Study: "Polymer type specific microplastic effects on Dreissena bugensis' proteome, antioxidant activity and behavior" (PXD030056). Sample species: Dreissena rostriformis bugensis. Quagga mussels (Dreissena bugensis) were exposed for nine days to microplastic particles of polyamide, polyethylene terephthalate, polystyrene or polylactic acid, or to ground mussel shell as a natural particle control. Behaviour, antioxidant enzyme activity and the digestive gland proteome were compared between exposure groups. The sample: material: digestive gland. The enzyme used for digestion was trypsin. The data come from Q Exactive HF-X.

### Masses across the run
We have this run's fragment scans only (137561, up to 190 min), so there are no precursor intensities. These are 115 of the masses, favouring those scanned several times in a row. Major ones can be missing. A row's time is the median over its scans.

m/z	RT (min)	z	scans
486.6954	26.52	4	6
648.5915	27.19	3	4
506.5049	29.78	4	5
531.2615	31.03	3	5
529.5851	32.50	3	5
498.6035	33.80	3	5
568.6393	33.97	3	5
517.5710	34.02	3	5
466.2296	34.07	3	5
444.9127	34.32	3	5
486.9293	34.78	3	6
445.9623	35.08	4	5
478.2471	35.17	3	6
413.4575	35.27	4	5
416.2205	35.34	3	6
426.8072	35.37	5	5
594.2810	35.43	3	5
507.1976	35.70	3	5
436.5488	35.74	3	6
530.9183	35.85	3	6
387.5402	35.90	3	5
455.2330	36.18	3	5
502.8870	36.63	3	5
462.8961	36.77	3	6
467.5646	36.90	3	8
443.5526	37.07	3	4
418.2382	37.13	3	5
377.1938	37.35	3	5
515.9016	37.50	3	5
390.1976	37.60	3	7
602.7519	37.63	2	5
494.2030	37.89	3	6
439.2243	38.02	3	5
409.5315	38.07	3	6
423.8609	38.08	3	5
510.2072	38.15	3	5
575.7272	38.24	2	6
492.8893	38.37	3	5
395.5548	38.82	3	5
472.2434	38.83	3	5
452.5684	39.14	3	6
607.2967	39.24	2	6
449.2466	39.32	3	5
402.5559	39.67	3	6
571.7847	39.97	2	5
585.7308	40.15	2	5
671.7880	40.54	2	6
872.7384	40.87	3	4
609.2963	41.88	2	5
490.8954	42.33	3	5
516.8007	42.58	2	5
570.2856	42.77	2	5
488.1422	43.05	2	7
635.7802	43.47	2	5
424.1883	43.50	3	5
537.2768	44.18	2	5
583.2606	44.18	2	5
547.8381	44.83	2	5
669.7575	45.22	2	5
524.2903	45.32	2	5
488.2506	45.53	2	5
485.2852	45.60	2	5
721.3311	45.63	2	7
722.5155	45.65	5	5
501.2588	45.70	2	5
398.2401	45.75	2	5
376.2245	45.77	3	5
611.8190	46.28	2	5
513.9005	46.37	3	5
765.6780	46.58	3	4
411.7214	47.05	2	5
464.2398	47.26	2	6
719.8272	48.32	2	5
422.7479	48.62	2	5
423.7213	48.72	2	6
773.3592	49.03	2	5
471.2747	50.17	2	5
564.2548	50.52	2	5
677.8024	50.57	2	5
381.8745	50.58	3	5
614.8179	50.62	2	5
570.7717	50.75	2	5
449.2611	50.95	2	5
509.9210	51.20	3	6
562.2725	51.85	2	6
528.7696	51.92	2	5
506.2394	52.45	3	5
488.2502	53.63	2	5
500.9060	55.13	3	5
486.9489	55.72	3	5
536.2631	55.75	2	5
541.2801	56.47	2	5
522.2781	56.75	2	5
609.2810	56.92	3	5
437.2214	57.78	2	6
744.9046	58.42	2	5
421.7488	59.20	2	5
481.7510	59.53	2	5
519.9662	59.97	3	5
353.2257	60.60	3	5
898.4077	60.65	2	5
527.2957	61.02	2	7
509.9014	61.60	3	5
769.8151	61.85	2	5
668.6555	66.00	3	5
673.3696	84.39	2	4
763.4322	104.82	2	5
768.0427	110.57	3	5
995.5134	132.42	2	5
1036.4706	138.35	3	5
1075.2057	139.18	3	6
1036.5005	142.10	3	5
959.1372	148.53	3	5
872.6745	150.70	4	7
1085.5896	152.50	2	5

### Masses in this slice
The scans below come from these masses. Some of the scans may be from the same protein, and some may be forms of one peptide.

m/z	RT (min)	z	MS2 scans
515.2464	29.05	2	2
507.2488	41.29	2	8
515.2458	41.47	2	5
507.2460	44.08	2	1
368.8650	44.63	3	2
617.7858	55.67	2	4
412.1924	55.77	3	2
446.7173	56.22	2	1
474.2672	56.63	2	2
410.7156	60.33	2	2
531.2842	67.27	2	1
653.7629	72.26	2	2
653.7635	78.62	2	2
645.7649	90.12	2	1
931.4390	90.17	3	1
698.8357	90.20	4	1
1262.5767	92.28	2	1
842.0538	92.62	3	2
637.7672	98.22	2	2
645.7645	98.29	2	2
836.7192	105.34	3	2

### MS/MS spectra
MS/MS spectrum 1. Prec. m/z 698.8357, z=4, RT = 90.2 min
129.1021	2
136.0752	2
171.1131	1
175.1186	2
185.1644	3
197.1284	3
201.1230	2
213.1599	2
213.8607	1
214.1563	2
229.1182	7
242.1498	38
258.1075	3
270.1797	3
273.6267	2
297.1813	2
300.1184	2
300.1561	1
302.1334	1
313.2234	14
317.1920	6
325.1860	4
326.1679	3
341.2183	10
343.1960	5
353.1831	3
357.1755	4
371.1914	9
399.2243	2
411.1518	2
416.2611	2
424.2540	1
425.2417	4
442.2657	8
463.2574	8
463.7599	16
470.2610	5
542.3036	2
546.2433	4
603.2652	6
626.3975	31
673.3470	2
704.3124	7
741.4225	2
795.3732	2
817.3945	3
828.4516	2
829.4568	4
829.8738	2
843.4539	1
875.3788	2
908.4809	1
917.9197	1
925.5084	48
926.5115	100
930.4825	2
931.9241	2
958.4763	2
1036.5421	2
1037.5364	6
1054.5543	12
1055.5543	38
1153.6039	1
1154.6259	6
Ranked matches:
#1 QRGSIMGLDKEGADDC(+57.02)ILLNGPC(+57.02)GGR with an M+3 precursor (prob. 85%)
#2 QRGSIMGLDKEGADDC(+57.02)ILLN(+0.98)GPC(+57.02)GGR with an M+2 precursor (prob. 5%)
The extra dalton could be deamidation or an isotope peak.
From: Uncharacterized protein (DPMN_097920, A0A9D4LBC7, Dreissena polymorpha)
Explained peaks, assuming the first: 175.1186 is y1+, 546.2433 is y5+, 273.6267 is y5++, 603.2652 is y6+, 302.1334 is y6++, 542.3036 is b5+, 673.3470 is b6+, 843.4539 is b8+, 958.4763 is b9+, 357.1755 is b7-NH3++, 930.4825 is a9+

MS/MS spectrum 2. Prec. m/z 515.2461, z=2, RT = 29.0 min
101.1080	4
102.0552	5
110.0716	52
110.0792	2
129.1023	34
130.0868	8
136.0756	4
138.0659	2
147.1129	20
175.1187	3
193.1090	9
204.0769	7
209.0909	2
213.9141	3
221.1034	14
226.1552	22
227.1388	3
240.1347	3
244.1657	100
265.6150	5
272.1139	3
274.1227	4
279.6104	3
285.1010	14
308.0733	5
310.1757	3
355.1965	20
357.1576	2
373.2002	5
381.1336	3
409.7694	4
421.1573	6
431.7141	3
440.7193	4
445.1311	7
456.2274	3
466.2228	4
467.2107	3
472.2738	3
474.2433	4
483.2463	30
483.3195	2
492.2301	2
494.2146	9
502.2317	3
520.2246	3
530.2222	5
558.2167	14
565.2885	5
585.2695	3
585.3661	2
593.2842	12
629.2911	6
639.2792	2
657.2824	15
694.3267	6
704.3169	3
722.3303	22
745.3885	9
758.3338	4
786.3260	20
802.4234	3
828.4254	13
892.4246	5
Ranked matches:
#1 HM(+15.99)C(+57.02)LVEPK (prob. 99%)
From: Uncharacterized protein (DPMN_097920, A0A9D4LBC7, Dreissena polymorpha)
Explained peaks: 147.1129 is y1+, 244.1657 is y2+, 472.2738 is y4+, 585.3661 is y5+, 745.3885 is y6+, 373.2002 is y6++, 892.4246 is y7+, 285.1010 is b2+, 445.1311 is b3+, 558.2167 is b4+, 279.6104 is b4++, 657.2824 is b5+, 786.3260 is b6+, 129.1023 is y1-H2O+, 130.0868 is y1-NH3+, 226.1552 is y2-H2O+, 227.1388 is y2-NH3+, 355.1965 is y3-H2O+, 828.4254 is y7-CH4SO+, 221.1034 is b2-CH4SO+, 381.1336 is b3-CH4SO+, 494.2146 is b4-CH4SO+, 593.2842 is b5-CH4SO+, 639.2792 is b5-H2O+, 722.3303 is b6-CH4SO+, 530.2222 is a4+, 629.2911 is a5+, 758.3338 is a6+, 483.2463 is precursor-CH4SO++, 274.1227 is C(+57.02)L internal, 308.0733 is M(+15.99)C(+57.02) internal, 421.1573 is M(+15.99)C(+57.02)L internal, 502.2317 is C(+57.02)LVE internal, 520.2246 is M(+15.99)C(+57.02)LV internal, 101.1080 is K immonium, 102.0552 is E immonium, 110.0716 is H immonium

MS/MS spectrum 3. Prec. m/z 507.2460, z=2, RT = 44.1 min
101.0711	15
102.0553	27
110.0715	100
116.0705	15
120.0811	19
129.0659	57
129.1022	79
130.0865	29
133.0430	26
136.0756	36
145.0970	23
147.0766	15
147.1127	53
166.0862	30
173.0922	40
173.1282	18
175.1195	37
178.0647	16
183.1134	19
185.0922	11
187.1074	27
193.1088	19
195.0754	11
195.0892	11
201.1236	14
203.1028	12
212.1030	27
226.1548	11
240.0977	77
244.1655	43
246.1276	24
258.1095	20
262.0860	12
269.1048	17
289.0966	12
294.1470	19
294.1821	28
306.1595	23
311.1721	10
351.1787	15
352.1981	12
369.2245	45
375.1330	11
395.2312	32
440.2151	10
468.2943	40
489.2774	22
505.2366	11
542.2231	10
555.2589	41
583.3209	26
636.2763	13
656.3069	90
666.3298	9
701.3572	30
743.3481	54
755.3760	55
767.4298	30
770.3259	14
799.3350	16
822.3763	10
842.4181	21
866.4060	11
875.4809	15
Against scan 2, the neutral mass is about 16.00 Da lighter. Recurring here: that scan's y1+ and y2+. Shifted by that mass: scan 2's b2+ to 269.1048, b4+ to 542.2231, b6+ to 770.3259.
Ranked matches:
#1 HMC(+57.02)LVEPK (prob. 65%)
#2 something unlisted (prob. 35%)
From: Uncharacterized protein (DPMN_097920, A0A9D4LBC7, Dreissena polymorpha), if the peptide is right
Explained peaks: 147.1127 is y1+, 244.1655 is y2+, 269.1048 is b2+, 542.2231 is b4+, 770.3259 is b6+, 129.1022 is y1-H2O+, 130.0865 is y1-NH3+, 226.1548 is y2-H2O+, 102.0553 is E immonium, 110.0715 is H immonium, 133.0430 is C(cam) immonium

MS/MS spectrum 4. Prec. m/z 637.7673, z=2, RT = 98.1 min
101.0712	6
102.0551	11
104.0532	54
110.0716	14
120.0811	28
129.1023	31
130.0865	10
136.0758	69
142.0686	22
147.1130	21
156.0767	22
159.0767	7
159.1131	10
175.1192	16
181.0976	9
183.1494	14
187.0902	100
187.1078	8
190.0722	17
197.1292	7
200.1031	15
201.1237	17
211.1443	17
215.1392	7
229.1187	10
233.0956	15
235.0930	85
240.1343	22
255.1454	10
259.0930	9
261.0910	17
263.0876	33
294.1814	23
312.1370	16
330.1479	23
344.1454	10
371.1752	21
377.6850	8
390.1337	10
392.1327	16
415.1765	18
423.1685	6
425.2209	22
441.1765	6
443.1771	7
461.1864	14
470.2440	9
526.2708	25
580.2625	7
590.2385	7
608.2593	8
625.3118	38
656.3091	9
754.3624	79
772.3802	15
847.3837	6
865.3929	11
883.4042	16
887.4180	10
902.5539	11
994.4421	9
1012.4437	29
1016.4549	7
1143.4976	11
Ranked matches:
#1 MMEEPMTMFK (prob. 99%)
From: Uncharacterized protein (DPMN_097920, A0A9D4LBC7, Dreissena polymorpha)
Explained peaks: 147.1130 is y1+, 294.1814 is y2+, 425.2209 is y3+, 526.2708 is y4+, 754.3624 is y6+, 377.6850 is y6++, 883.4042 is y7+, 1012.4437 is y8+, 1143.4976 is y9+, 263.0876 is b2+, 392.1327 is b3+, 129.1023 is y1-H2O+, 130.0865 is y1-NH3+, 865.3929 is y7-H2O+, 994.4421 is y8-H2O+, 235.0930 is a2+, 312.1370 is PMT-H2O internal, 330.1479 is PMT internal, 390.1337 is MEE internal, 461.1864 is PMTM internal, 608.2593 is PMTMF internal, 102.0551 is E immonium, 104.0532 is M immonium, 120.0811 is F immonium

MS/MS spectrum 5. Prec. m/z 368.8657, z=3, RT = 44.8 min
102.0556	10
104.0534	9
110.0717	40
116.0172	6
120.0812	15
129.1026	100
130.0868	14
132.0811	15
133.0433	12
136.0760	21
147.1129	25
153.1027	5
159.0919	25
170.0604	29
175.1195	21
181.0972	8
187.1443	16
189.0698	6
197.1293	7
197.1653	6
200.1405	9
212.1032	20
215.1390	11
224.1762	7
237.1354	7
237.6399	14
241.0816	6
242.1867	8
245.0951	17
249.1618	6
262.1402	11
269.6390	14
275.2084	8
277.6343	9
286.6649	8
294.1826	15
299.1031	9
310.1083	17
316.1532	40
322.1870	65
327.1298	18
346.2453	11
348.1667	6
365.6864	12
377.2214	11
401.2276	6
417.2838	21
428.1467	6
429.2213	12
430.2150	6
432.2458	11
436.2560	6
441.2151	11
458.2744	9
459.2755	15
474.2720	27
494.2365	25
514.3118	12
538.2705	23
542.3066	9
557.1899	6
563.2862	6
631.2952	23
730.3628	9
Ranked matches:
#1 QRGSIMGLDK (prob. 90%)
From: Uncharacterized protein (DPMN_097920, A0A9D4LBC7, Dreissena polymorpha)
Explained peaks: 147.1129 is y1+, 262.1402 is y2+, 432.2458 is y4+, 563.2862 is y5+, 429.2213 is b4+, 542.3066 is b5+, 730.3628 is b7+, 365.6864 is b7++, 129.1026 is y1-H2O+, 130.0868 is y1-NH3+, 401.2276 is a4+, 514.3118 is a5+, 104.0534 is M immonium

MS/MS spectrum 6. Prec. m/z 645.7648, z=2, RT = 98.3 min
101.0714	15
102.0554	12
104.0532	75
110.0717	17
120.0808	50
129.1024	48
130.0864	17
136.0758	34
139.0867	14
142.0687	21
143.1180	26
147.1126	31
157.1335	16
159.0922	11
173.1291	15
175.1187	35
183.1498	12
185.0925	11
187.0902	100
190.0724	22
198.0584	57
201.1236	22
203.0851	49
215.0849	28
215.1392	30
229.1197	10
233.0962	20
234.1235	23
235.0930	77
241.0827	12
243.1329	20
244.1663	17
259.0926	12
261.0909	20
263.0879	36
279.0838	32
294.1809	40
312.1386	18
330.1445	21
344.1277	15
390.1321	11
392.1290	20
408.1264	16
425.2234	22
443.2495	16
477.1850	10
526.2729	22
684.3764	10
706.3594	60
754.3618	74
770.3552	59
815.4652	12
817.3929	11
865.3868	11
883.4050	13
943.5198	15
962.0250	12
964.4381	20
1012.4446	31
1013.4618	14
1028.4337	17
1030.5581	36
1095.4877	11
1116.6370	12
Compared with scan 4, the neutral mass is about 16.00 Da heavier. Recurring here: scan 4's y1+, y2+, y3+, y4+, y6+, y7+ and y8+. Moved by the same mass: that scan's b2+ to 279.0838, b3+ to 408.1264.
Ranked matches:
#1 M(+15.99)MEEPMTMFK (prob. 75%)
#2 MM(+15.99)EEPMTMFK (prob. 25%)
The site of the modification is ambiguous.
From: Uncharacterized protein (DPMN_097920, A0A9D4LBC7, Dreissena polymorpha)
Explained peaks, assuming the first: 147.1126 is y1+, 294.1809 is y2+, 425.2234 is y3+, 526.2729 is y4+, 754.3618 is y6+, 883.4050 is y7+, 1012.4446 is y8+, 279.0838 is b2+, 408.1264 is b3+, 129.1024 is y1-H2O+, 130.0864 is y1-NH3+, 865.3868 is y7-H2O+, 215.0849 is b2-CH4SO+, 344.1277 is b3-CH4SO+, 390.1321 is MEE internal, 102.0554 is E immonium, 104.0532 is M immonium, 120.0808 is F immonium

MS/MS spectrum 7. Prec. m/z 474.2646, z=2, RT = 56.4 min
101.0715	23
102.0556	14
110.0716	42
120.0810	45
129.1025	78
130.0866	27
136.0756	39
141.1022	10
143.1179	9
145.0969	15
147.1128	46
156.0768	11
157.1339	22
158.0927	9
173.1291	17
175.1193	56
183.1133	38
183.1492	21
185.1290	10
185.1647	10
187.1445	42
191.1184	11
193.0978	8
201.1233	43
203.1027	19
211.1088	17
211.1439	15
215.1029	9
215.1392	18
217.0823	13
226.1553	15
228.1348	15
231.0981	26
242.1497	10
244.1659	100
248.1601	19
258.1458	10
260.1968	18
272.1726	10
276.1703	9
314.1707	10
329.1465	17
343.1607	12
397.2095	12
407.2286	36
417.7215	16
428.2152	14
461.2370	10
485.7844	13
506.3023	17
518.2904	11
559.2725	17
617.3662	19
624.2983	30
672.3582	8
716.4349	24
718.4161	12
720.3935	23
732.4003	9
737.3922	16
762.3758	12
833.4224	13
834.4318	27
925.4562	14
Ranked matches:
#1 LNDVVYPK (prob. 99%)
From: Glutathione S-transferase (DPMN_178988, A0A9D4ED59, Dreissena polymorpha)
Explained peaks: 147.1128 is y1+, 244.1659 is y2+, 407.2286 is y3+, 506.3023 is y4+, 720.3935 is y6+, 834.4318 is y7+, 417.7215 is y7++, 228.1348 is b2+, 343.1607 is b3+, 129.1025 is y1-H2O+, 130.0866 is y1-NH3+, 226.1553 is y2-H2O+, 211.1088 is b2-NH3+, 314.1707 is DVV internal, 329.1465 is NDV internal, 428.2152 is NDVV internal, 136.0756 is Y immonium

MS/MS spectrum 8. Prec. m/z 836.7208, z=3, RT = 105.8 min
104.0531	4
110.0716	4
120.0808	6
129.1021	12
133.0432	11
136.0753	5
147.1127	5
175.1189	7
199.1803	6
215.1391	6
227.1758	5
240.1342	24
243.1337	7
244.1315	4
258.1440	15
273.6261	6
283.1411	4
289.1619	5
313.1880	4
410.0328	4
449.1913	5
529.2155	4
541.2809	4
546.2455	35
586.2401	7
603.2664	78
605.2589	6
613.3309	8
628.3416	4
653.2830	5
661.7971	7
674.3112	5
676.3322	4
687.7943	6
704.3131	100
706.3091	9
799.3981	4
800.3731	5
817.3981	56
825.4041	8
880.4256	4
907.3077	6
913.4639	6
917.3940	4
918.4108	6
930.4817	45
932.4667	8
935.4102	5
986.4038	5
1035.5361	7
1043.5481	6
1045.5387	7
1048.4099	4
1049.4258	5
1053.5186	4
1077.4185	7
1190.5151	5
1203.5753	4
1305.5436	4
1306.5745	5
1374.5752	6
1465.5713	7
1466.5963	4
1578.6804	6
Ranked matches:
#1 GSIMGLDKEGADDC(+57.02)ILLN(+0.98)GPC(+57.02)GGR with an M+2 precursor (prob. 85%)
#2 something unlisted (prob. 15%)
From: Uncharacterized protein (DPMN_097920, A0A9D4LBC7, Dreissena polymorpha)
Explained peaks: 175.1189 is y1+, 289.1619 is y3+, 449.1913 is y4+, 546.2455 is y5+, 273.6261 is y5++, 603.2664 is y6+, 258.1440 is b3+, 674.3112 is b7+, 529.2155 is y5-NH3+, 586.2401 is y6-NH3+, 240.1342 is b3-H2O+, 541.2809 is b6-H2O+, 104.0531 is M immonium, 133.0432 is C(cam) immonium

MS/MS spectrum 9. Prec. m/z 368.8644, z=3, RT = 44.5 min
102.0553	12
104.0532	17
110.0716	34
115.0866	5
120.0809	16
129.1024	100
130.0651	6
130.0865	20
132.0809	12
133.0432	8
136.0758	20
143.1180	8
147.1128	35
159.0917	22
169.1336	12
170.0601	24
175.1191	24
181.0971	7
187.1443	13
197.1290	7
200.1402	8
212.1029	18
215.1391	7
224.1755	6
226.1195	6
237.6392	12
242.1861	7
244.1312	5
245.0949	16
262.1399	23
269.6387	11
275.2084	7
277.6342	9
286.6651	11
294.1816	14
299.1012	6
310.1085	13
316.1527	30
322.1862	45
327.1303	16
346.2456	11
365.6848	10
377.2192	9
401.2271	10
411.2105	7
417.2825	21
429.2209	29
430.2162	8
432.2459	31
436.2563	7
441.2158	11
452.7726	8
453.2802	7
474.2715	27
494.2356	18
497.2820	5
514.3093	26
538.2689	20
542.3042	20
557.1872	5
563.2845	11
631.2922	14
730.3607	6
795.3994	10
Same precursor as scan 5 and at about the same time. Recurring here: scan 5's b4+, b5+, b7+, b7++, y1+, y2+, y4+ and y5+.
Ranked matches:
#1 QRGSIMGLDK (prob. 99%)
From: Uncharacterized protein (DPMN_097920, A0A9D4LBC7, Dreissena polymorpha)
Explained peaks: 147.1128 is y1+, 262.1399 is y2+, 432.2459 is y4+, 563.2845 is y5+, 429.2209 is b4+, 542.3042 is b5+, 730.3607 is b7+, 365.6848 is b7++, 129.1024 is y1-H2O+, 130.0865 is y1-NH3+, 244.1312 is y2-H2O+, 411.2105 is b4-H2O+, 401.2271 is a4+, 514.3093 is a5+, 104.0532 is M immonium

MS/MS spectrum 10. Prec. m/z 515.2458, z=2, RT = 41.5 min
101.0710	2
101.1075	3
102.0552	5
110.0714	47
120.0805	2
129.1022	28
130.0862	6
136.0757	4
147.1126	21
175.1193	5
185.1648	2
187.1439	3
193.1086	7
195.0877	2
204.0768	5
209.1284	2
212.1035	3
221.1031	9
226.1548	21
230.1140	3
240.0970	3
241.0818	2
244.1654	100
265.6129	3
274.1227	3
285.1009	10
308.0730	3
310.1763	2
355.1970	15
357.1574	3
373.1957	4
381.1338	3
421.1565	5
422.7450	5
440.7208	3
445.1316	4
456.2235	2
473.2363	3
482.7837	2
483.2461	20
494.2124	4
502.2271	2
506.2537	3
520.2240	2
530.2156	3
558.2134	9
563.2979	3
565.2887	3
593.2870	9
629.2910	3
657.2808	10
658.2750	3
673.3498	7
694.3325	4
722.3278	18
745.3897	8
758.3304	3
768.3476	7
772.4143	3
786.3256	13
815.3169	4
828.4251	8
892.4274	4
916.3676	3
The same precursor as scan 2, but 12 min later. Recurring here: that scan's b4+, b5+, b6+, y1+, y2+, y6+, y6++ and y7+.
Ranked matches:
#1 HM(+15.99)C(+57.02)LVEPK (prob. 99%)
From: Uncharacterized protein (DPMN_097920, A0A9D4LBC7, Dreissena polymorpha)
Explained peaks: 147.1126 is y1+, 244.1654 is y2+, 745.3897 is y6+, 373.1957 is y6++, 892.4274 is y7+, 285.1009 is b2+, 445.1316 is b3+, 558.2134 is b4+, 657.2808 is b5+, 786.3256 is b6+, 129.1022 is y1-H2O+, 130.0862 is y1-NH3+, 226.1548 is y2-H2O+, 355.1970 is y3-H2O+, 828.4251 is y7-CH4SO+, 221.1031 is b2-CH4SO+, 381.1338 is b3-CH4SO+, 593.2870 is b5-CH4SO+, 722.3278 is b6-CH4SO+, 629.2910 is a5+, 758.3304 is a6+, 483.2461 is precursor-CH4SO++, 274.1227 is C(+57.02)L internal, 308.0730 is M(+15.99)C(+57.02) internal, 421.1565 is M(+15.99)C(+57.02)L internal, 520.2240 is M(+15.99)C(+57.02)LV internal, 101.1075 is K immonium, 102.0552 is E immonium, 110.0714 is H immonium

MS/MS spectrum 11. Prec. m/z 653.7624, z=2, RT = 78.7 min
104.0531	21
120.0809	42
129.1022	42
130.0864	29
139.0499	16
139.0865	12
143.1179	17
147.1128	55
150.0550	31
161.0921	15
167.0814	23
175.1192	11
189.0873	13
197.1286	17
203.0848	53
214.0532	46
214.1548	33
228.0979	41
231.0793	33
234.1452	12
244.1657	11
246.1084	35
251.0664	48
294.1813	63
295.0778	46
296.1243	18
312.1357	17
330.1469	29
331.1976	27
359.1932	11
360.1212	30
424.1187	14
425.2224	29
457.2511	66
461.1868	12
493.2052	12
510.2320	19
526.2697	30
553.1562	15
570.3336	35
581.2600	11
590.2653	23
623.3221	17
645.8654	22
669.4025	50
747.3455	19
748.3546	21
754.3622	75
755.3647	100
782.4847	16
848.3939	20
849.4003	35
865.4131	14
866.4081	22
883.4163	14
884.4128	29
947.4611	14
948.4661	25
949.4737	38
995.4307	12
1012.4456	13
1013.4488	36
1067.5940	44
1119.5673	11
Relative to scan 4, this peptide measures about 31.99 Da heavier. Recurring here: that scan's y1+, y2+, y3+, y4+, y6+ and y8+. Moved by the same mass: that scan's b2+ to 295.0778, b3+ to 424.1187.
Ranked matches:
#1 M(+15.99)M(+15.99)EEPMTMFK (prob. 99%)
From: Uncharacterized protein (DPMN_097920, A0A9D4LBC7, Dreissena polymorpha)
Explained peaks: 147.1128 is y1+, 294.1813 is y2+, 425.2224 is y3+, 526.2697 is y4+, 754.3622 is y6+, 1012.4456 is y8+, 295.0778 is b2+, 424.1187 is b3+, 129.1022 is y1-H2O+, 130.0864 is y1-NH3+, 231.0793 is b2-CH4SO+, 360.1212 is b3-CH4SO+, 312.1357 is PMT-H2O internal, 330.1469 is PMT internal, 461.1868 is PMTM internal, 104.0531 is M immonium, 120.0809 is F immonium

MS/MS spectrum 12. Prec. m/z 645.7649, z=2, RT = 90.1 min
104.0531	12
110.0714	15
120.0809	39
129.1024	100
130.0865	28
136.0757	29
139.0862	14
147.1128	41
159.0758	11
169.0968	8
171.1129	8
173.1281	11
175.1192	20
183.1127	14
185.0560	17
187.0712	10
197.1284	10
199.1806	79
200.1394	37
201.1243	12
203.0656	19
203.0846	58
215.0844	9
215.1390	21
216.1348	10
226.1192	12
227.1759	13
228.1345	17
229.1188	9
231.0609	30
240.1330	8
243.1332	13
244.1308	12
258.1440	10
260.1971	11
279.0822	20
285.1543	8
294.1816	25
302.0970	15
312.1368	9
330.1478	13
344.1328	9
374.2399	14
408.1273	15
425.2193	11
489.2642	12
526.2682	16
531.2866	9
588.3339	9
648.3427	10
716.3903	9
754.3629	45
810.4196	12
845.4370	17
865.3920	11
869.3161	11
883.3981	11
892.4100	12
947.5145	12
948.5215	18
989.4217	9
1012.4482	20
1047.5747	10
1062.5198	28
Relative to scan 11, this peptide measures about 15.99 Da lighter. The peaks in common include that scan's y1+, y2+, y3+, y4+, y6+ and y8+. Moved by the same mass: scan 11's b2+ to 279.0822, b3+ to 408.1273.
Ranked matches:
#1 M(+15.99)MEEPMTMFK (prob. 75%)
#2 MM(+15.99)EEPMTMFK (prob. 25%)
The site of the modification is ambiguous.
From: Uncharacterized protein (DPMN_097920, A0A9D4LBC7, Dreissena polymorpha)
Explained peaks, assuming the first: 147.1128 is y1+, 294.1816 is y2+, 425.2193 is y3+, 526.2682 is y4+, 754.3629 is y6+, 883.3981 is y7+, 1012.4482 is y8+, 279.0822 is b2+, 408.1273 is b3+, 129.1024 is y1-H2O+, 130.0865 is y1-NH3+, 865.3920 is y7-H2O+, 215.0844 is b2-CH4SO+, 312.1368 is PMT-H2O internal, 330.1478 is PMT internal, 104.0531 is M immonium, 120.0809 is F immonium

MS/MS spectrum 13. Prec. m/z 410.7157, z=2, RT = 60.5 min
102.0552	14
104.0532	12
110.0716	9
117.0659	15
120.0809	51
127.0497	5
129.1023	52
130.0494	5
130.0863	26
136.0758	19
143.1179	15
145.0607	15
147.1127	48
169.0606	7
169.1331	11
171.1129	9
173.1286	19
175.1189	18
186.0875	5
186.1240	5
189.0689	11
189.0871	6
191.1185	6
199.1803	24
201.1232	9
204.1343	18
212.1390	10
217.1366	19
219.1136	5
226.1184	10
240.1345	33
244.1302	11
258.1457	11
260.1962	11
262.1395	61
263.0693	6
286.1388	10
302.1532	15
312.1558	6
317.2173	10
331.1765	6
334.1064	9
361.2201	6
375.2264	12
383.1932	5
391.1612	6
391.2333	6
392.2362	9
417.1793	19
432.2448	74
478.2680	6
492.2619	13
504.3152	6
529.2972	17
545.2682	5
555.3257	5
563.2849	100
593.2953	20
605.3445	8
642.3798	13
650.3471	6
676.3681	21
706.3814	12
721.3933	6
Against scan 9, this peptide measures about 284.15 Da lighter. Shared peaks include that scan's y1+, y2+, y4+ and y5+. Moved by the same mass: that scan's b4+ to 145.0607 (b2+ here), b5+ to 258.1457 (b3+ here).
Ranked matches:
#1 GSIMGLDK (prob. 99%)
From: Uncharacterized protein (DPMN_097920, A0A9D4LBC7, Dreissena polymorpha)
Explained peaks: 147.1127 is y1+, 262.1395 is y2+, 375.2264 is y3+, 432.2448 is y4+, 563.2849 is y5+, 676.3681 is y6+, 145.0607 is b2+, 258.1457 is b3+, 129.1023 is y1-H2O+, 130.0863 is y1-NH3+, 244.1302 is y2-H2O+, 127.0497 is b2-H2O+, 240.1345 is b3-H2O+, 117.0659 is a2+, 143.1179 is GL-CO internal, 171.1129 is GL internal, 173.1286 is SI-CO internal, 189.0689 is MG internal, 201.1232 is SI internal, 286.1388 is GLD internal, 302.1532 is IMG internal, 417.1793 is MGLD internal, 104.0532 is M immonium

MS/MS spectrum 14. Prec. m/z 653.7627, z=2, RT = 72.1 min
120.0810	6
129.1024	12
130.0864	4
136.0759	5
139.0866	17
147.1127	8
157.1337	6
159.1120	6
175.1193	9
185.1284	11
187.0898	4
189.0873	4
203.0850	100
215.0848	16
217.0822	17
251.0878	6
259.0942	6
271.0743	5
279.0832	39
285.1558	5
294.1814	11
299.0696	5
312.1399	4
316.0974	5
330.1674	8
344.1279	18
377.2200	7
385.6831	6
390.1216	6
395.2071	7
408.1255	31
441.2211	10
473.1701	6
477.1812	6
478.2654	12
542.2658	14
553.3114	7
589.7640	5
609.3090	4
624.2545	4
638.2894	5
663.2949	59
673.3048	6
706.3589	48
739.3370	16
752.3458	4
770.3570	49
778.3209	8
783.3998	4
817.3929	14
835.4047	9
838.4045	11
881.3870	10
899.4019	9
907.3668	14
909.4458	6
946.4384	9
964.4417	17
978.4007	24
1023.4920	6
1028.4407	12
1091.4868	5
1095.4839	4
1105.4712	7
Ranked matches:
#1 M(+15.99)MEEPMTM(+15.99)FK (prob. 55%)
#2 MM(+15.99)EEPMTM(+15.99)FK (prob. 45%)
The site of the modification is ambiguous.
From: Uncharacterized protein (DPMN_097920, A0A9D4LBC7, Dreissena polymorpha)
Explained peaks, assuming the first: 147.1127 is y1+, 294.1814 is y2+, 441.2211 is y3+, 542.2658 is y4+, 673.3048 is y5+, 770.3570 is y6+, 385.6831 is y6++, 899.4019 is y7+, 1028.4407 is y8+, 279.0832 is b2+, 408.1255 is b3+, 129.1024 is y1-H2O+, 130.0864 is y1-NH3+, 377.2200 is y3-CH4SO+, 478.2654 is y4-CH4SO+, 609.3090 is y5-CH4SO+, 706.3589 is y6-CH4SO+, 752.3458 is y6-H2O+, 835.4047 is y7-CH4SO+, 881.3870 is y7-H2O+, 964.4417 is y8-CH4SO+, 1095.4839 is y9-CH4SO+, 215.0848 is b2-CH4SO+, 344.1279 is b3-CH4SO+, 473.1701 is b4-CH4SO+, 251.0878 is a2+, 477.1812 is PMTM(+15.99) internal, 624.2545 is PMTM(+15.99)F internal, 120.0810 is F immonium

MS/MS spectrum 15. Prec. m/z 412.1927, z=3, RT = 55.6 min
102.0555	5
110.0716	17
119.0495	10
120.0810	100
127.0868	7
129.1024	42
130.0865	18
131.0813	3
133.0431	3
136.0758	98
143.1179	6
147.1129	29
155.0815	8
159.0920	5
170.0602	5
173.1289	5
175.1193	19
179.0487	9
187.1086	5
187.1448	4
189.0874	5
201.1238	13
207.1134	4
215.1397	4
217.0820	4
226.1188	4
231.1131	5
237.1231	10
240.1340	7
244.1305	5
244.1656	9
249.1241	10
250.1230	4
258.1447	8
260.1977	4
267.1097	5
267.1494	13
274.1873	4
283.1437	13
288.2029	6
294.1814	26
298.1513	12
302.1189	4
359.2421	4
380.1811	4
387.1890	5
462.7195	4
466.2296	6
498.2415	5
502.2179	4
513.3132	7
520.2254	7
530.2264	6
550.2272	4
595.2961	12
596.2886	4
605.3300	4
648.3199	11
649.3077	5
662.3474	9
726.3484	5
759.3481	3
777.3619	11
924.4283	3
Ranked matches:
#1 YFFEKDEEK (prob. 99%)
From: Glutathione S-transferase (DPMN_178988, A0A9D4ED59, Dreissena polymorpha)
Explained peaks: 147.1129 is y1+, 520.2254 is y4+, 648.3199 is y5+, 777.3619 is y6+, 924.4283 is y7+, 462.7195 is y7++, 129.1024 is y1-H2O+, 130.0865 is y1-NH3+, 258.1447 is y2-H2O+, 387.1890 is y3-H2O+, 502.2179 is y4-H2O+, 759.3481 is y6-H2O+, 380.1811 is y6-H2O++, 283.1437 is a2+, 244.1305 is KD internal, 102.0555 is E immonium, 120.0810 is F immonium, 136.0758 is Y immonium

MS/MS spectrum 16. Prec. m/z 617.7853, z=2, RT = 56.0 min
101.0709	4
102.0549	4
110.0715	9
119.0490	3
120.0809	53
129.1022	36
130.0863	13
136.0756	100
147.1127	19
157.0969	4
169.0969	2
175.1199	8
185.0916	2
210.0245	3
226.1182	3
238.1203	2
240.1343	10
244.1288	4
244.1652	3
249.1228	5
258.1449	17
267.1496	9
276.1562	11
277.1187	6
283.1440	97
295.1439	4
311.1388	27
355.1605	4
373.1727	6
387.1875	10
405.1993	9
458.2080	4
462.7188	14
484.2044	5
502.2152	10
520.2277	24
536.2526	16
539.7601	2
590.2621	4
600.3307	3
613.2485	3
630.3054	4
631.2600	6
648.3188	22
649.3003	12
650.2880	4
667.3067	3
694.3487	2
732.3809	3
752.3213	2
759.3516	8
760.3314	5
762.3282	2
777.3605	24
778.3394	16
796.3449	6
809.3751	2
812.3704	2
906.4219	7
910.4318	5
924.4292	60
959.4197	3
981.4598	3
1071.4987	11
Same neutral mass as scan 15, at another charge and at about the same time. Shared peaks include that scan's y1+, y4+, y5+, y6+, y7+ and y7++.
Ranked matches:
#1 YFFEKDEEK (prob. 99%)
From: Glutathione S-transferase (DPMN_178988, A0A9D4ED59, Dreissena polymorpha)
Explained peaks: 147.1127 is y1+, 276.1562 is y2+, 405.1993 is y3+, 520.2277 is y4+, 648.3188 is y5+, 777.3605 is y6+, 924.4292 is y7+, 462.7188 is y7++, 1071.4987 is y8+, 536.2526 is y8++, 311.1388 is b2+, 458.2080 is b3+, 959.4197 is b7+, 129.1022 is y1-H2O+, 130.0863 is y1-NH3+, 258.1449 is y2-H2O+, 387.1875 is y3-H2O+, 502.2152 is y4-H2O+, 630.3054 is y5-H2O+, 759.3516 is y6-H2O+, 760.3314 is y6-NH3+, 906.4219 is y7-H2O+, 283.1440 is a2+, 244.1288 is KD internal, 249.1228 is FE-CO internal, 267.1496 is FF-CO internal, 277.1187 is FE internal, 295.1439 is FF internal, 355.1605 is EKD-H2O internal, 373.1727 is EKD internal, 102.0549 is E immonium, 120.0809 is F immonium, 136.0756 is Y immonium

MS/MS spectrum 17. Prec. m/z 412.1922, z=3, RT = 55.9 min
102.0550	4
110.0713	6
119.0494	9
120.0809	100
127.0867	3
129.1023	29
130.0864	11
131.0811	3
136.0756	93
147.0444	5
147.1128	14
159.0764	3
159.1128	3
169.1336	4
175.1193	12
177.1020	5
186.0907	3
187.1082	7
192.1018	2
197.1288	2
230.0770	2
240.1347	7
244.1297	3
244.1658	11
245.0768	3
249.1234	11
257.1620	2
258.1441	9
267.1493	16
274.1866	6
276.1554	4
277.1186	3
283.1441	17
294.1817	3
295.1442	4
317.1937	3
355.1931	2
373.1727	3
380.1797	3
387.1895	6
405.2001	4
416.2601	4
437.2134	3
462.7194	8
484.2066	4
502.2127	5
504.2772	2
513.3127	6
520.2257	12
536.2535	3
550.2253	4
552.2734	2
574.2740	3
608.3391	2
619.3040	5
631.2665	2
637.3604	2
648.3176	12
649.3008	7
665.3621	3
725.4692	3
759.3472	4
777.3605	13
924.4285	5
Same neutral mass as scan 16, at another charge and at about the same time. Shared peaks include that scan's y2+, y3+, y4+, y5+, y6+, y7+, y7++ and y8++.
Ranked matches:
#1 YFFEKDEEK (prob. 99%)
From: Glutathione S-transferase (DPMN_178988, A0A9D4ED59, Dreissena polymorpha)
Explained peaks: 147.1128 is y1+, 276.1554 is y2+, 405.2001 is y3+, 520.2257 is y4+, 648.3176 is y5+, 777.3605 is y6+, 924.4285 is y7+, 462.7194 is y7++, 536.2535 is y8++, 129.1023 is y1-H2O+, 130.0864 is y1-NH3+, 258.1441 is y2-H2O+, 387.1895 is y3-H2O+, 502.2127 is y4-H2O+, 759.3472 is y6-H2O+, 380.1797 is y6-H2O++, 283.1441 is a2+, 244.1297 is KD internal, 245.0768 is DE internal, 249.1234 is FE-CO internal, 267.1493 is FF-CO internal, 277.1186 is FE internal, 295.1442 is FF internal, 373.1727 is EKD internal, 102.0550 is E immonium, 120.0809 is F immonium, 136.0756 is Y immonium

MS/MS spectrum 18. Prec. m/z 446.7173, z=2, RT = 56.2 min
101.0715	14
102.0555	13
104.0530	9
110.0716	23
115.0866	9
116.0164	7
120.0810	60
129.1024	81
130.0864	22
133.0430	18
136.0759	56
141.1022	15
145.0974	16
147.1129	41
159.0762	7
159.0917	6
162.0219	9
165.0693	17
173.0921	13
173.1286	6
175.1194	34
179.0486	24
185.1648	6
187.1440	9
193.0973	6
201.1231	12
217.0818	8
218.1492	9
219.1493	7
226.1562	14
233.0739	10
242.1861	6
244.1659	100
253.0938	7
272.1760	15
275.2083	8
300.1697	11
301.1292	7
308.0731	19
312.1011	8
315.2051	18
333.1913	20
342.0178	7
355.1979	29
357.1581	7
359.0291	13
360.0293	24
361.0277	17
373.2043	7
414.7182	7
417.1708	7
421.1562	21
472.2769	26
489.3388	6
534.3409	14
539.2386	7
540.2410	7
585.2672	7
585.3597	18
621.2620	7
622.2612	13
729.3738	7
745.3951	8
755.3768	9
Relative to scan 10, the neutral mass is about 137.06 Da lighter. Recurring here: that scan's y1+, y2+ and y6+. Moved by the same mass: that scan's b3+ to 308.0731 (b2+ here), b4+ to 421.1562 (b3+ here).
Ranked matches:
#1 M(+15.99)C(+57.02)LVEPK (prob. 99%)
From: Uncharacterized protein (DPMN_097920, A0A9D4LBC7, Dreissena polymorpha)
Explained peaks: 147.1129 is y1+, 244.1659 is y2+, 373.2043 is y3+, 472.2769 is y4+, 585.3597 is y5+, 745.3951 is y6+, 308.0731 is b2+, 421.1562 is b3+, 129.1024 is y1-H2O+, 130.0864 is y1-NH3+, 226.1562 is y2-H2O+, 355.1979 is y3-H2O+, 357.1581 is b3-CH4SO+, 585.2672 is b5-CH4SO+, 414.7182 is precursor-CH4SO++, 102.0555 is E immonium, 104.0530 is M immonium, 133.0430 is C(cam) immonium

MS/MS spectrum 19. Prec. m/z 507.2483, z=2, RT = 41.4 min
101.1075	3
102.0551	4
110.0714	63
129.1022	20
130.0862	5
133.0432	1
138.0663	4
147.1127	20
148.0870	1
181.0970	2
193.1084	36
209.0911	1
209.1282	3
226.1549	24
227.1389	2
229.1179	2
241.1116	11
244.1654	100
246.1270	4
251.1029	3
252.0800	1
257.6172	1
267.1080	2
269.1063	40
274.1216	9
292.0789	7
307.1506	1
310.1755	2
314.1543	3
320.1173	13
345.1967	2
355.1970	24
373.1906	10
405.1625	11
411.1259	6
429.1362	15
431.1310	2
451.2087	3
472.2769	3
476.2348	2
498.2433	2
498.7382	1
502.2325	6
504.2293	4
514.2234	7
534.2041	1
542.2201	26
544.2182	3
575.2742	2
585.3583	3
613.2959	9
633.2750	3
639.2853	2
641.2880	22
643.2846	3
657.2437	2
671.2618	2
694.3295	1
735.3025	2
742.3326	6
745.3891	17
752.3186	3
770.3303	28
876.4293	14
Against scan 10, the neutral mass is about 16.00 Da lighter. Recurring here: that scan's y1+, y2+ and y6+. Shifted by that mass: that scan's b2+ to 269.1063, b3+ to 429.1362, b4+ to 542.2201, b5+ to 641.2880, b6+ to 770.3303.
Ranked matches:
#1 HMC(+57.02)LVEPK (prob. 99%)
From: Uncharacterized protein (DPMN_097920, A0A9D4LBC7, Dreissena polymorpha)
Explained peaks: 147.1127 is y1+, 244.1654 is y2+, 472.2769 is y4+, 585.3583 is y5+, 745.3891 is y6+, 876.4293 is y7+, 269.1063 is b2+, 429.1362 is b3+, 542.2201 is b4+, 641.2880 is b5+, 770.3303 is b6+, 129.1022 is y1-H2O+, 130.0862 is y1-NH3+, 226.1549 is y2-H2O+, 227.1389 is y2-NH3+, 355.1970 is y3-H2O+, 411.1259 is b3-H2O+, 752.3186 is b6-H2O+, 241.1116 is a2+, 514.2234 is a4+, 613.2959 is a5+, 742.3326 is a6+, 498.2433 is precursor-H2O++, 498.7382 is precursor-NH3++, 229.1179 is VE internal, 246.1270 is C(+57.02)L-CO internal, 274.1216 is C(+57.02)L internal, 292.0789 is MC(+57.02) internal, 373.1906 is C(+57.02)LV internal, 405.1625 is MC(+57.02)L internal, 502.2325 is C(+57.02)LVE internal, 504.2293 is MC(+57.02)LV internal, 101.1075 is K immonium, 102.0551 is E immonium, 110.0714 is H immonium, 133.0432 is C(cam) immonium

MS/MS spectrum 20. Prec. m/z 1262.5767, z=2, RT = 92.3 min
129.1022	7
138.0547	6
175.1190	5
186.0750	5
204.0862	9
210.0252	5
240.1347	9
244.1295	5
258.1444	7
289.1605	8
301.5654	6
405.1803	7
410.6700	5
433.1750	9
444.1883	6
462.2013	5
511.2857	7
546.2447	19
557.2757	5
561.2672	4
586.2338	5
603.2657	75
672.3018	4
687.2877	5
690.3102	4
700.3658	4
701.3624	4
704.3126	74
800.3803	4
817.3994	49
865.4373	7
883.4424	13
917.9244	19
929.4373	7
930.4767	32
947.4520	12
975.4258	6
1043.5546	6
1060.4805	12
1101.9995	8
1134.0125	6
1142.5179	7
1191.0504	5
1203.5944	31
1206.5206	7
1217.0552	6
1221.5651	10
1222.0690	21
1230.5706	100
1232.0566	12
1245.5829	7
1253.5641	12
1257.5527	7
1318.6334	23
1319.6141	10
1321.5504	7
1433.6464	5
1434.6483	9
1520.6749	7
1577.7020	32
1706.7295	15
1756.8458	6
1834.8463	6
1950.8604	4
Ranked matches:
#1 GSIM(+15.99)GLDKEGADDC(+57.02)ILLN(+0.98)GPC(+57.02)GGR with an M+2 precursor (prob. 85%)
#2 something unlisted (prob. 15%)
From: Uncharacterized protein (DPMN_097920, A0A9D4LBC7, Dreissena polymorpha)
Explained peaks: 175.1190 is y1+, 289.1605 is y3+, 546.2447 is y5+, 603.2657 is y6+, 258.1444 is b3+, 405.1803 is b4+, 462.2013 is b5+, 690.3102 is b7+, 947.4520 is b9+, 586.2338 is y6-NH3+, 240.1347 is b3-H2O+, 444.1883 is b5-H2O+, 511.2857 is b6-CH4SO+, 557.2757 is b6-H2O+, 672.3018 is b7-H2O+, 929.4373 is b9-H2O+, 433.1750 is M(+15.99)GLD internal

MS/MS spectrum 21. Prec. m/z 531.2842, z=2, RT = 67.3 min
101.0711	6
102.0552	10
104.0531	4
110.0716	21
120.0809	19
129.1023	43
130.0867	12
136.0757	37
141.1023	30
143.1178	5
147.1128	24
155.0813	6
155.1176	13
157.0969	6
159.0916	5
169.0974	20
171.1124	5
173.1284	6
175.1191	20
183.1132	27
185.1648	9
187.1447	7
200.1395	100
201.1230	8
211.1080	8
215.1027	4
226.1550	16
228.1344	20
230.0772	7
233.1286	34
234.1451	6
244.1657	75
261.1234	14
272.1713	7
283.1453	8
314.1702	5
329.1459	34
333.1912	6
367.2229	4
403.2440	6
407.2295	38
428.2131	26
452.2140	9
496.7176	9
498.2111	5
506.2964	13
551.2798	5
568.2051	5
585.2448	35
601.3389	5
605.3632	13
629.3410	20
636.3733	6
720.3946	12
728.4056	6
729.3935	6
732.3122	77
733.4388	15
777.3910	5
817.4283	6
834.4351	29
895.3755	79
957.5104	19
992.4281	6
Compared with scan 7, this peptide measures about 114.04 Da heavier. Recurring here: scan 7's y1+, y2+, y3+, y4+, y6+ and y7+.
Ranked matches:
#1 NLNDVVYPK (prob. 99%)
From: Glutathione S-transferase (DPMN_178988, A0A9D4ED59, Dreissena polymorpha)
Explained peaks: 147.1128 is y1+, 244.1657 is y2+, 407.2295 is y3+, 506.2964 is y4+, 605.3632 is y5+, 720.3946 is y6+, 834.4351 is y7+, 228.1344 is b2+, 129.1023 is y1-H2O+, 130.0867 is y1-NH3+, 226.1550 is y2-H2O+, 211.1080 is b2-NH3+, 200.1395 is a2+, 314.1702 is DVV internal, 329.1459 is NDV internal, 428.2131 is NDVV internal, 136.0757 is Y immonium

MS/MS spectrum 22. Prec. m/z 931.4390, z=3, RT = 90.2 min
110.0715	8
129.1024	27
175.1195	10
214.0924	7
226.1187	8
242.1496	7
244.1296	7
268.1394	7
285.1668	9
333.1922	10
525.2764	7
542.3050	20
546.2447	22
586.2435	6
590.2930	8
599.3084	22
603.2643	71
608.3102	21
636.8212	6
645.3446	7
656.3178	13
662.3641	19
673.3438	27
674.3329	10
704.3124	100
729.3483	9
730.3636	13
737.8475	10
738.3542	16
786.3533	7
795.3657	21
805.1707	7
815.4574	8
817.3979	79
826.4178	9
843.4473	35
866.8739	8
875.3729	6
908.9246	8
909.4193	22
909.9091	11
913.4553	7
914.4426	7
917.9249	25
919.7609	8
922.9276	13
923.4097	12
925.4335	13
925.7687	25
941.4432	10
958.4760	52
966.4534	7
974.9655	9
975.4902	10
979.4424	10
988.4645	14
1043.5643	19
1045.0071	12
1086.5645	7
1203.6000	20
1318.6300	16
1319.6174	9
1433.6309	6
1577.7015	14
Ranked matches:
#1 QRGSIMGLDKEGADDC(+57.02)ILLN(+0.98)GPC(+57.02)GGR with an M+2 precursor (prob. 90%)
From: Uncharacterized protein (DPMN_097920, A0A9D4LBC7, Dreissena polymorpha)
Explained peaks: 175.1195 is y1+, 546.2447 is y5+, 603.2643 is y6+, 285.1668 is b2+, 542.3050 is b5+, 673.3438 is b6+, 730.3636 is b7+, 843.4473 is b8+, 958.4760 is b9+, 1086.5645 is b10+, 608.3102 is b11++, 636.8212 is b12++, 586.2435 is y6-NH3+, 268.1394 is b2-NH3+, 525.2764 is b5-NH3+, 656.3178 is b6-NH3+, 826.4178 is b8-NH3+, 941.4432 is b9-NH3+, 599.3084 is b11-H2O++, 645.3446 is a6+, 815.4574 is a8+

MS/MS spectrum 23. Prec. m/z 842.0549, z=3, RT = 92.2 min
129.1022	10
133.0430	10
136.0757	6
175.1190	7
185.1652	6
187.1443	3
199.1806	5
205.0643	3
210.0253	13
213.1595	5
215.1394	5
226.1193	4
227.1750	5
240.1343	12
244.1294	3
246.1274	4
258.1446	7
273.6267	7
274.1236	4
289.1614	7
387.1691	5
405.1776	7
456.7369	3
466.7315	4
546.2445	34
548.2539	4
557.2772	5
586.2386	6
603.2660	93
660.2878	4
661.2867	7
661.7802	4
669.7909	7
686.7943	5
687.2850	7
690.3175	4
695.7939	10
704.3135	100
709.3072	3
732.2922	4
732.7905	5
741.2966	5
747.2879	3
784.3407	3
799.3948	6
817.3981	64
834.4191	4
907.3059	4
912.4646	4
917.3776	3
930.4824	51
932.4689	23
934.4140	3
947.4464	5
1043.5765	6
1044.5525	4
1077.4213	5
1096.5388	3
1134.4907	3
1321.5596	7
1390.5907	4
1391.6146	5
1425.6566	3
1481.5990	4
Ranked matches:
#1 GSIM(+15.99)GLDKEGADDC(+57.02)ILLN(+0.98)GPC(+57.02)GGR with an M+2 precursor (prob. 50%)
#2 GSIM(+15.99)GLDKEGADDC(+57.02)ILLNGPC(+57.02)GGR with an M+3 precursor (prob. 35%)
The extra dalton could be deamidation or an isotope peak.
From: Uncharacterized protein (DPMN_097920, A0A9D4LBC7, Dreissena polymorpha)
Explained peaks, assuming the first: 175.1190 is y1+, 289.1614 is y3+, 546.2445 is y5+, 273.6267 is y5++, 603.2660 is y6+, 258.1446 is b3+, 405.1776 is b4+, 690.3175 is b7+, 947.4464 is b9+, 586.2386 is y6-NH3+, 240.1343 is b3-H2O+, 387.1691 is b4-H2O+, 557.2772 is b6-H2O+, 133.0430 is C(cam) immonium

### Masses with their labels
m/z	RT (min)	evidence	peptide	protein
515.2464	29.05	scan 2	HM(+15.99)C(+57.02)LVEPK	Uncharacterized protein (A0A9D4LBC7)
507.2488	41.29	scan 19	HMC(+57.02)LVEPK	Uncharacterized protein (A0A9D4LBC7)
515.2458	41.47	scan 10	HM(+15.99)C(+57.02)LVEPK	Uncharacterized protein (A0A9D4LBC7)
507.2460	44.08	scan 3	HMC(+57.02)LVEPK (uncertain)	Uncharacterized protein (A0A9D4LBC7), if the peptide is right
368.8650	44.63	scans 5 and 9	QRGSIMGLDK	Uncharacterized protein (A0A9D4LBC7)
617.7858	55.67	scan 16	YFFEKDEEK	Glutathione S-transferase (A0A9D4ED59)
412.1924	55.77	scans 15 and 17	YFFEKDEEK	Glutathione S-transferase (A0A9D4ED59)
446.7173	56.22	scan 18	M(+15.99)C(+57.02)LVEPK	Uncharacterized protein (A0A9D4LBC7)
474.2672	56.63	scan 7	LNDVVYPK	Glutathione S-transferase (A0A9D4ED59)
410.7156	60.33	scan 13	GSIMGLDK	Uncharacterized protein (A0A9D4LBC7)
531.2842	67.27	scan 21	NLNDVVYPK	Glutathione S-transferase (A0A9D4ED59)
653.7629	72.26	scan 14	M(+15.99)MEEPMTM(+15.99)FK (site uncertain)	Uncharacterized protein (A0A9D4LBC7)
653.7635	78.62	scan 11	M(+15.99)M(+15.99)EEPMTMFK	Uncharacterized protein (A0A9D4LBC7)
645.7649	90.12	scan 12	M(+15.99)MEEPMTMFK (site uncertain)	Uncharacterized protein (A0A9D4LBC7)
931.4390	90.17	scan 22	QRGSIMGLDKEGADDC(+57.02)ILLN(+0.98)GPC(+57.02)GGR with an M+2 precursor	Uncharacterized protein (A0A9D4LBC7)
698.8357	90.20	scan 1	QRGSIMGLDKEGADDC(+57.02)ILLNGPC(+57.02)GGR with an M+3 precursor	Uncharacterized protein (A0A9D4LBC7)
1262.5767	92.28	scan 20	GSIM(+15.99)GLDKEGADDC(+57.02)ILLN(+0.98)GPC(+57.02)GGR with an M+2 precursor	Uncharacterized protein (A0A9D4LBC7)
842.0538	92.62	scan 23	GSIM(+15.99)GLDKEGADDC(+57.02)ILLN(+0.98)GPC(+57.02)GGR with an M+2 precursor (uncertain)	Uncharacterized protein (A0A9D4LBC7)
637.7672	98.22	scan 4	MMEEPMTMFK	Uncharacterized protein (A0A9D4LBC7)
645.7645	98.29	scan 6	M(+15.99)MEEPMTMFK (site uncertain)	Uncharacterized protein (A0A9D4LBC7)
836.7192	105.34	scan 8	GSIMGLDKEGADDC(+57.02)ILLN(+0.98)GPC(+57.02)GGR with an M+2 precursor	Uncharacterized protein (A0A9D4LBC7)

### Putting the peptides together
- Scans 1, 2, 4, 5, 6, 8, 9, 10, 11, 12, 13, 14, 18, 19, 20, 22 and 23: 7 peptides of Uncharacterized protein (DPMN_097920, A0A9D4LBC7, Dreissena polymorpha). These scans cover residues 20-63 of its 154 residues. Scan 3 may belong here too.
- Scans 7, 15, 16, 17 and 21: 3 peptides of Glutathione S-transferase (DPMN_178988, A0A9D4ED59, Dreissena polymorpha). These scans cover residues 105-113 and 120-128 of its 203 residues.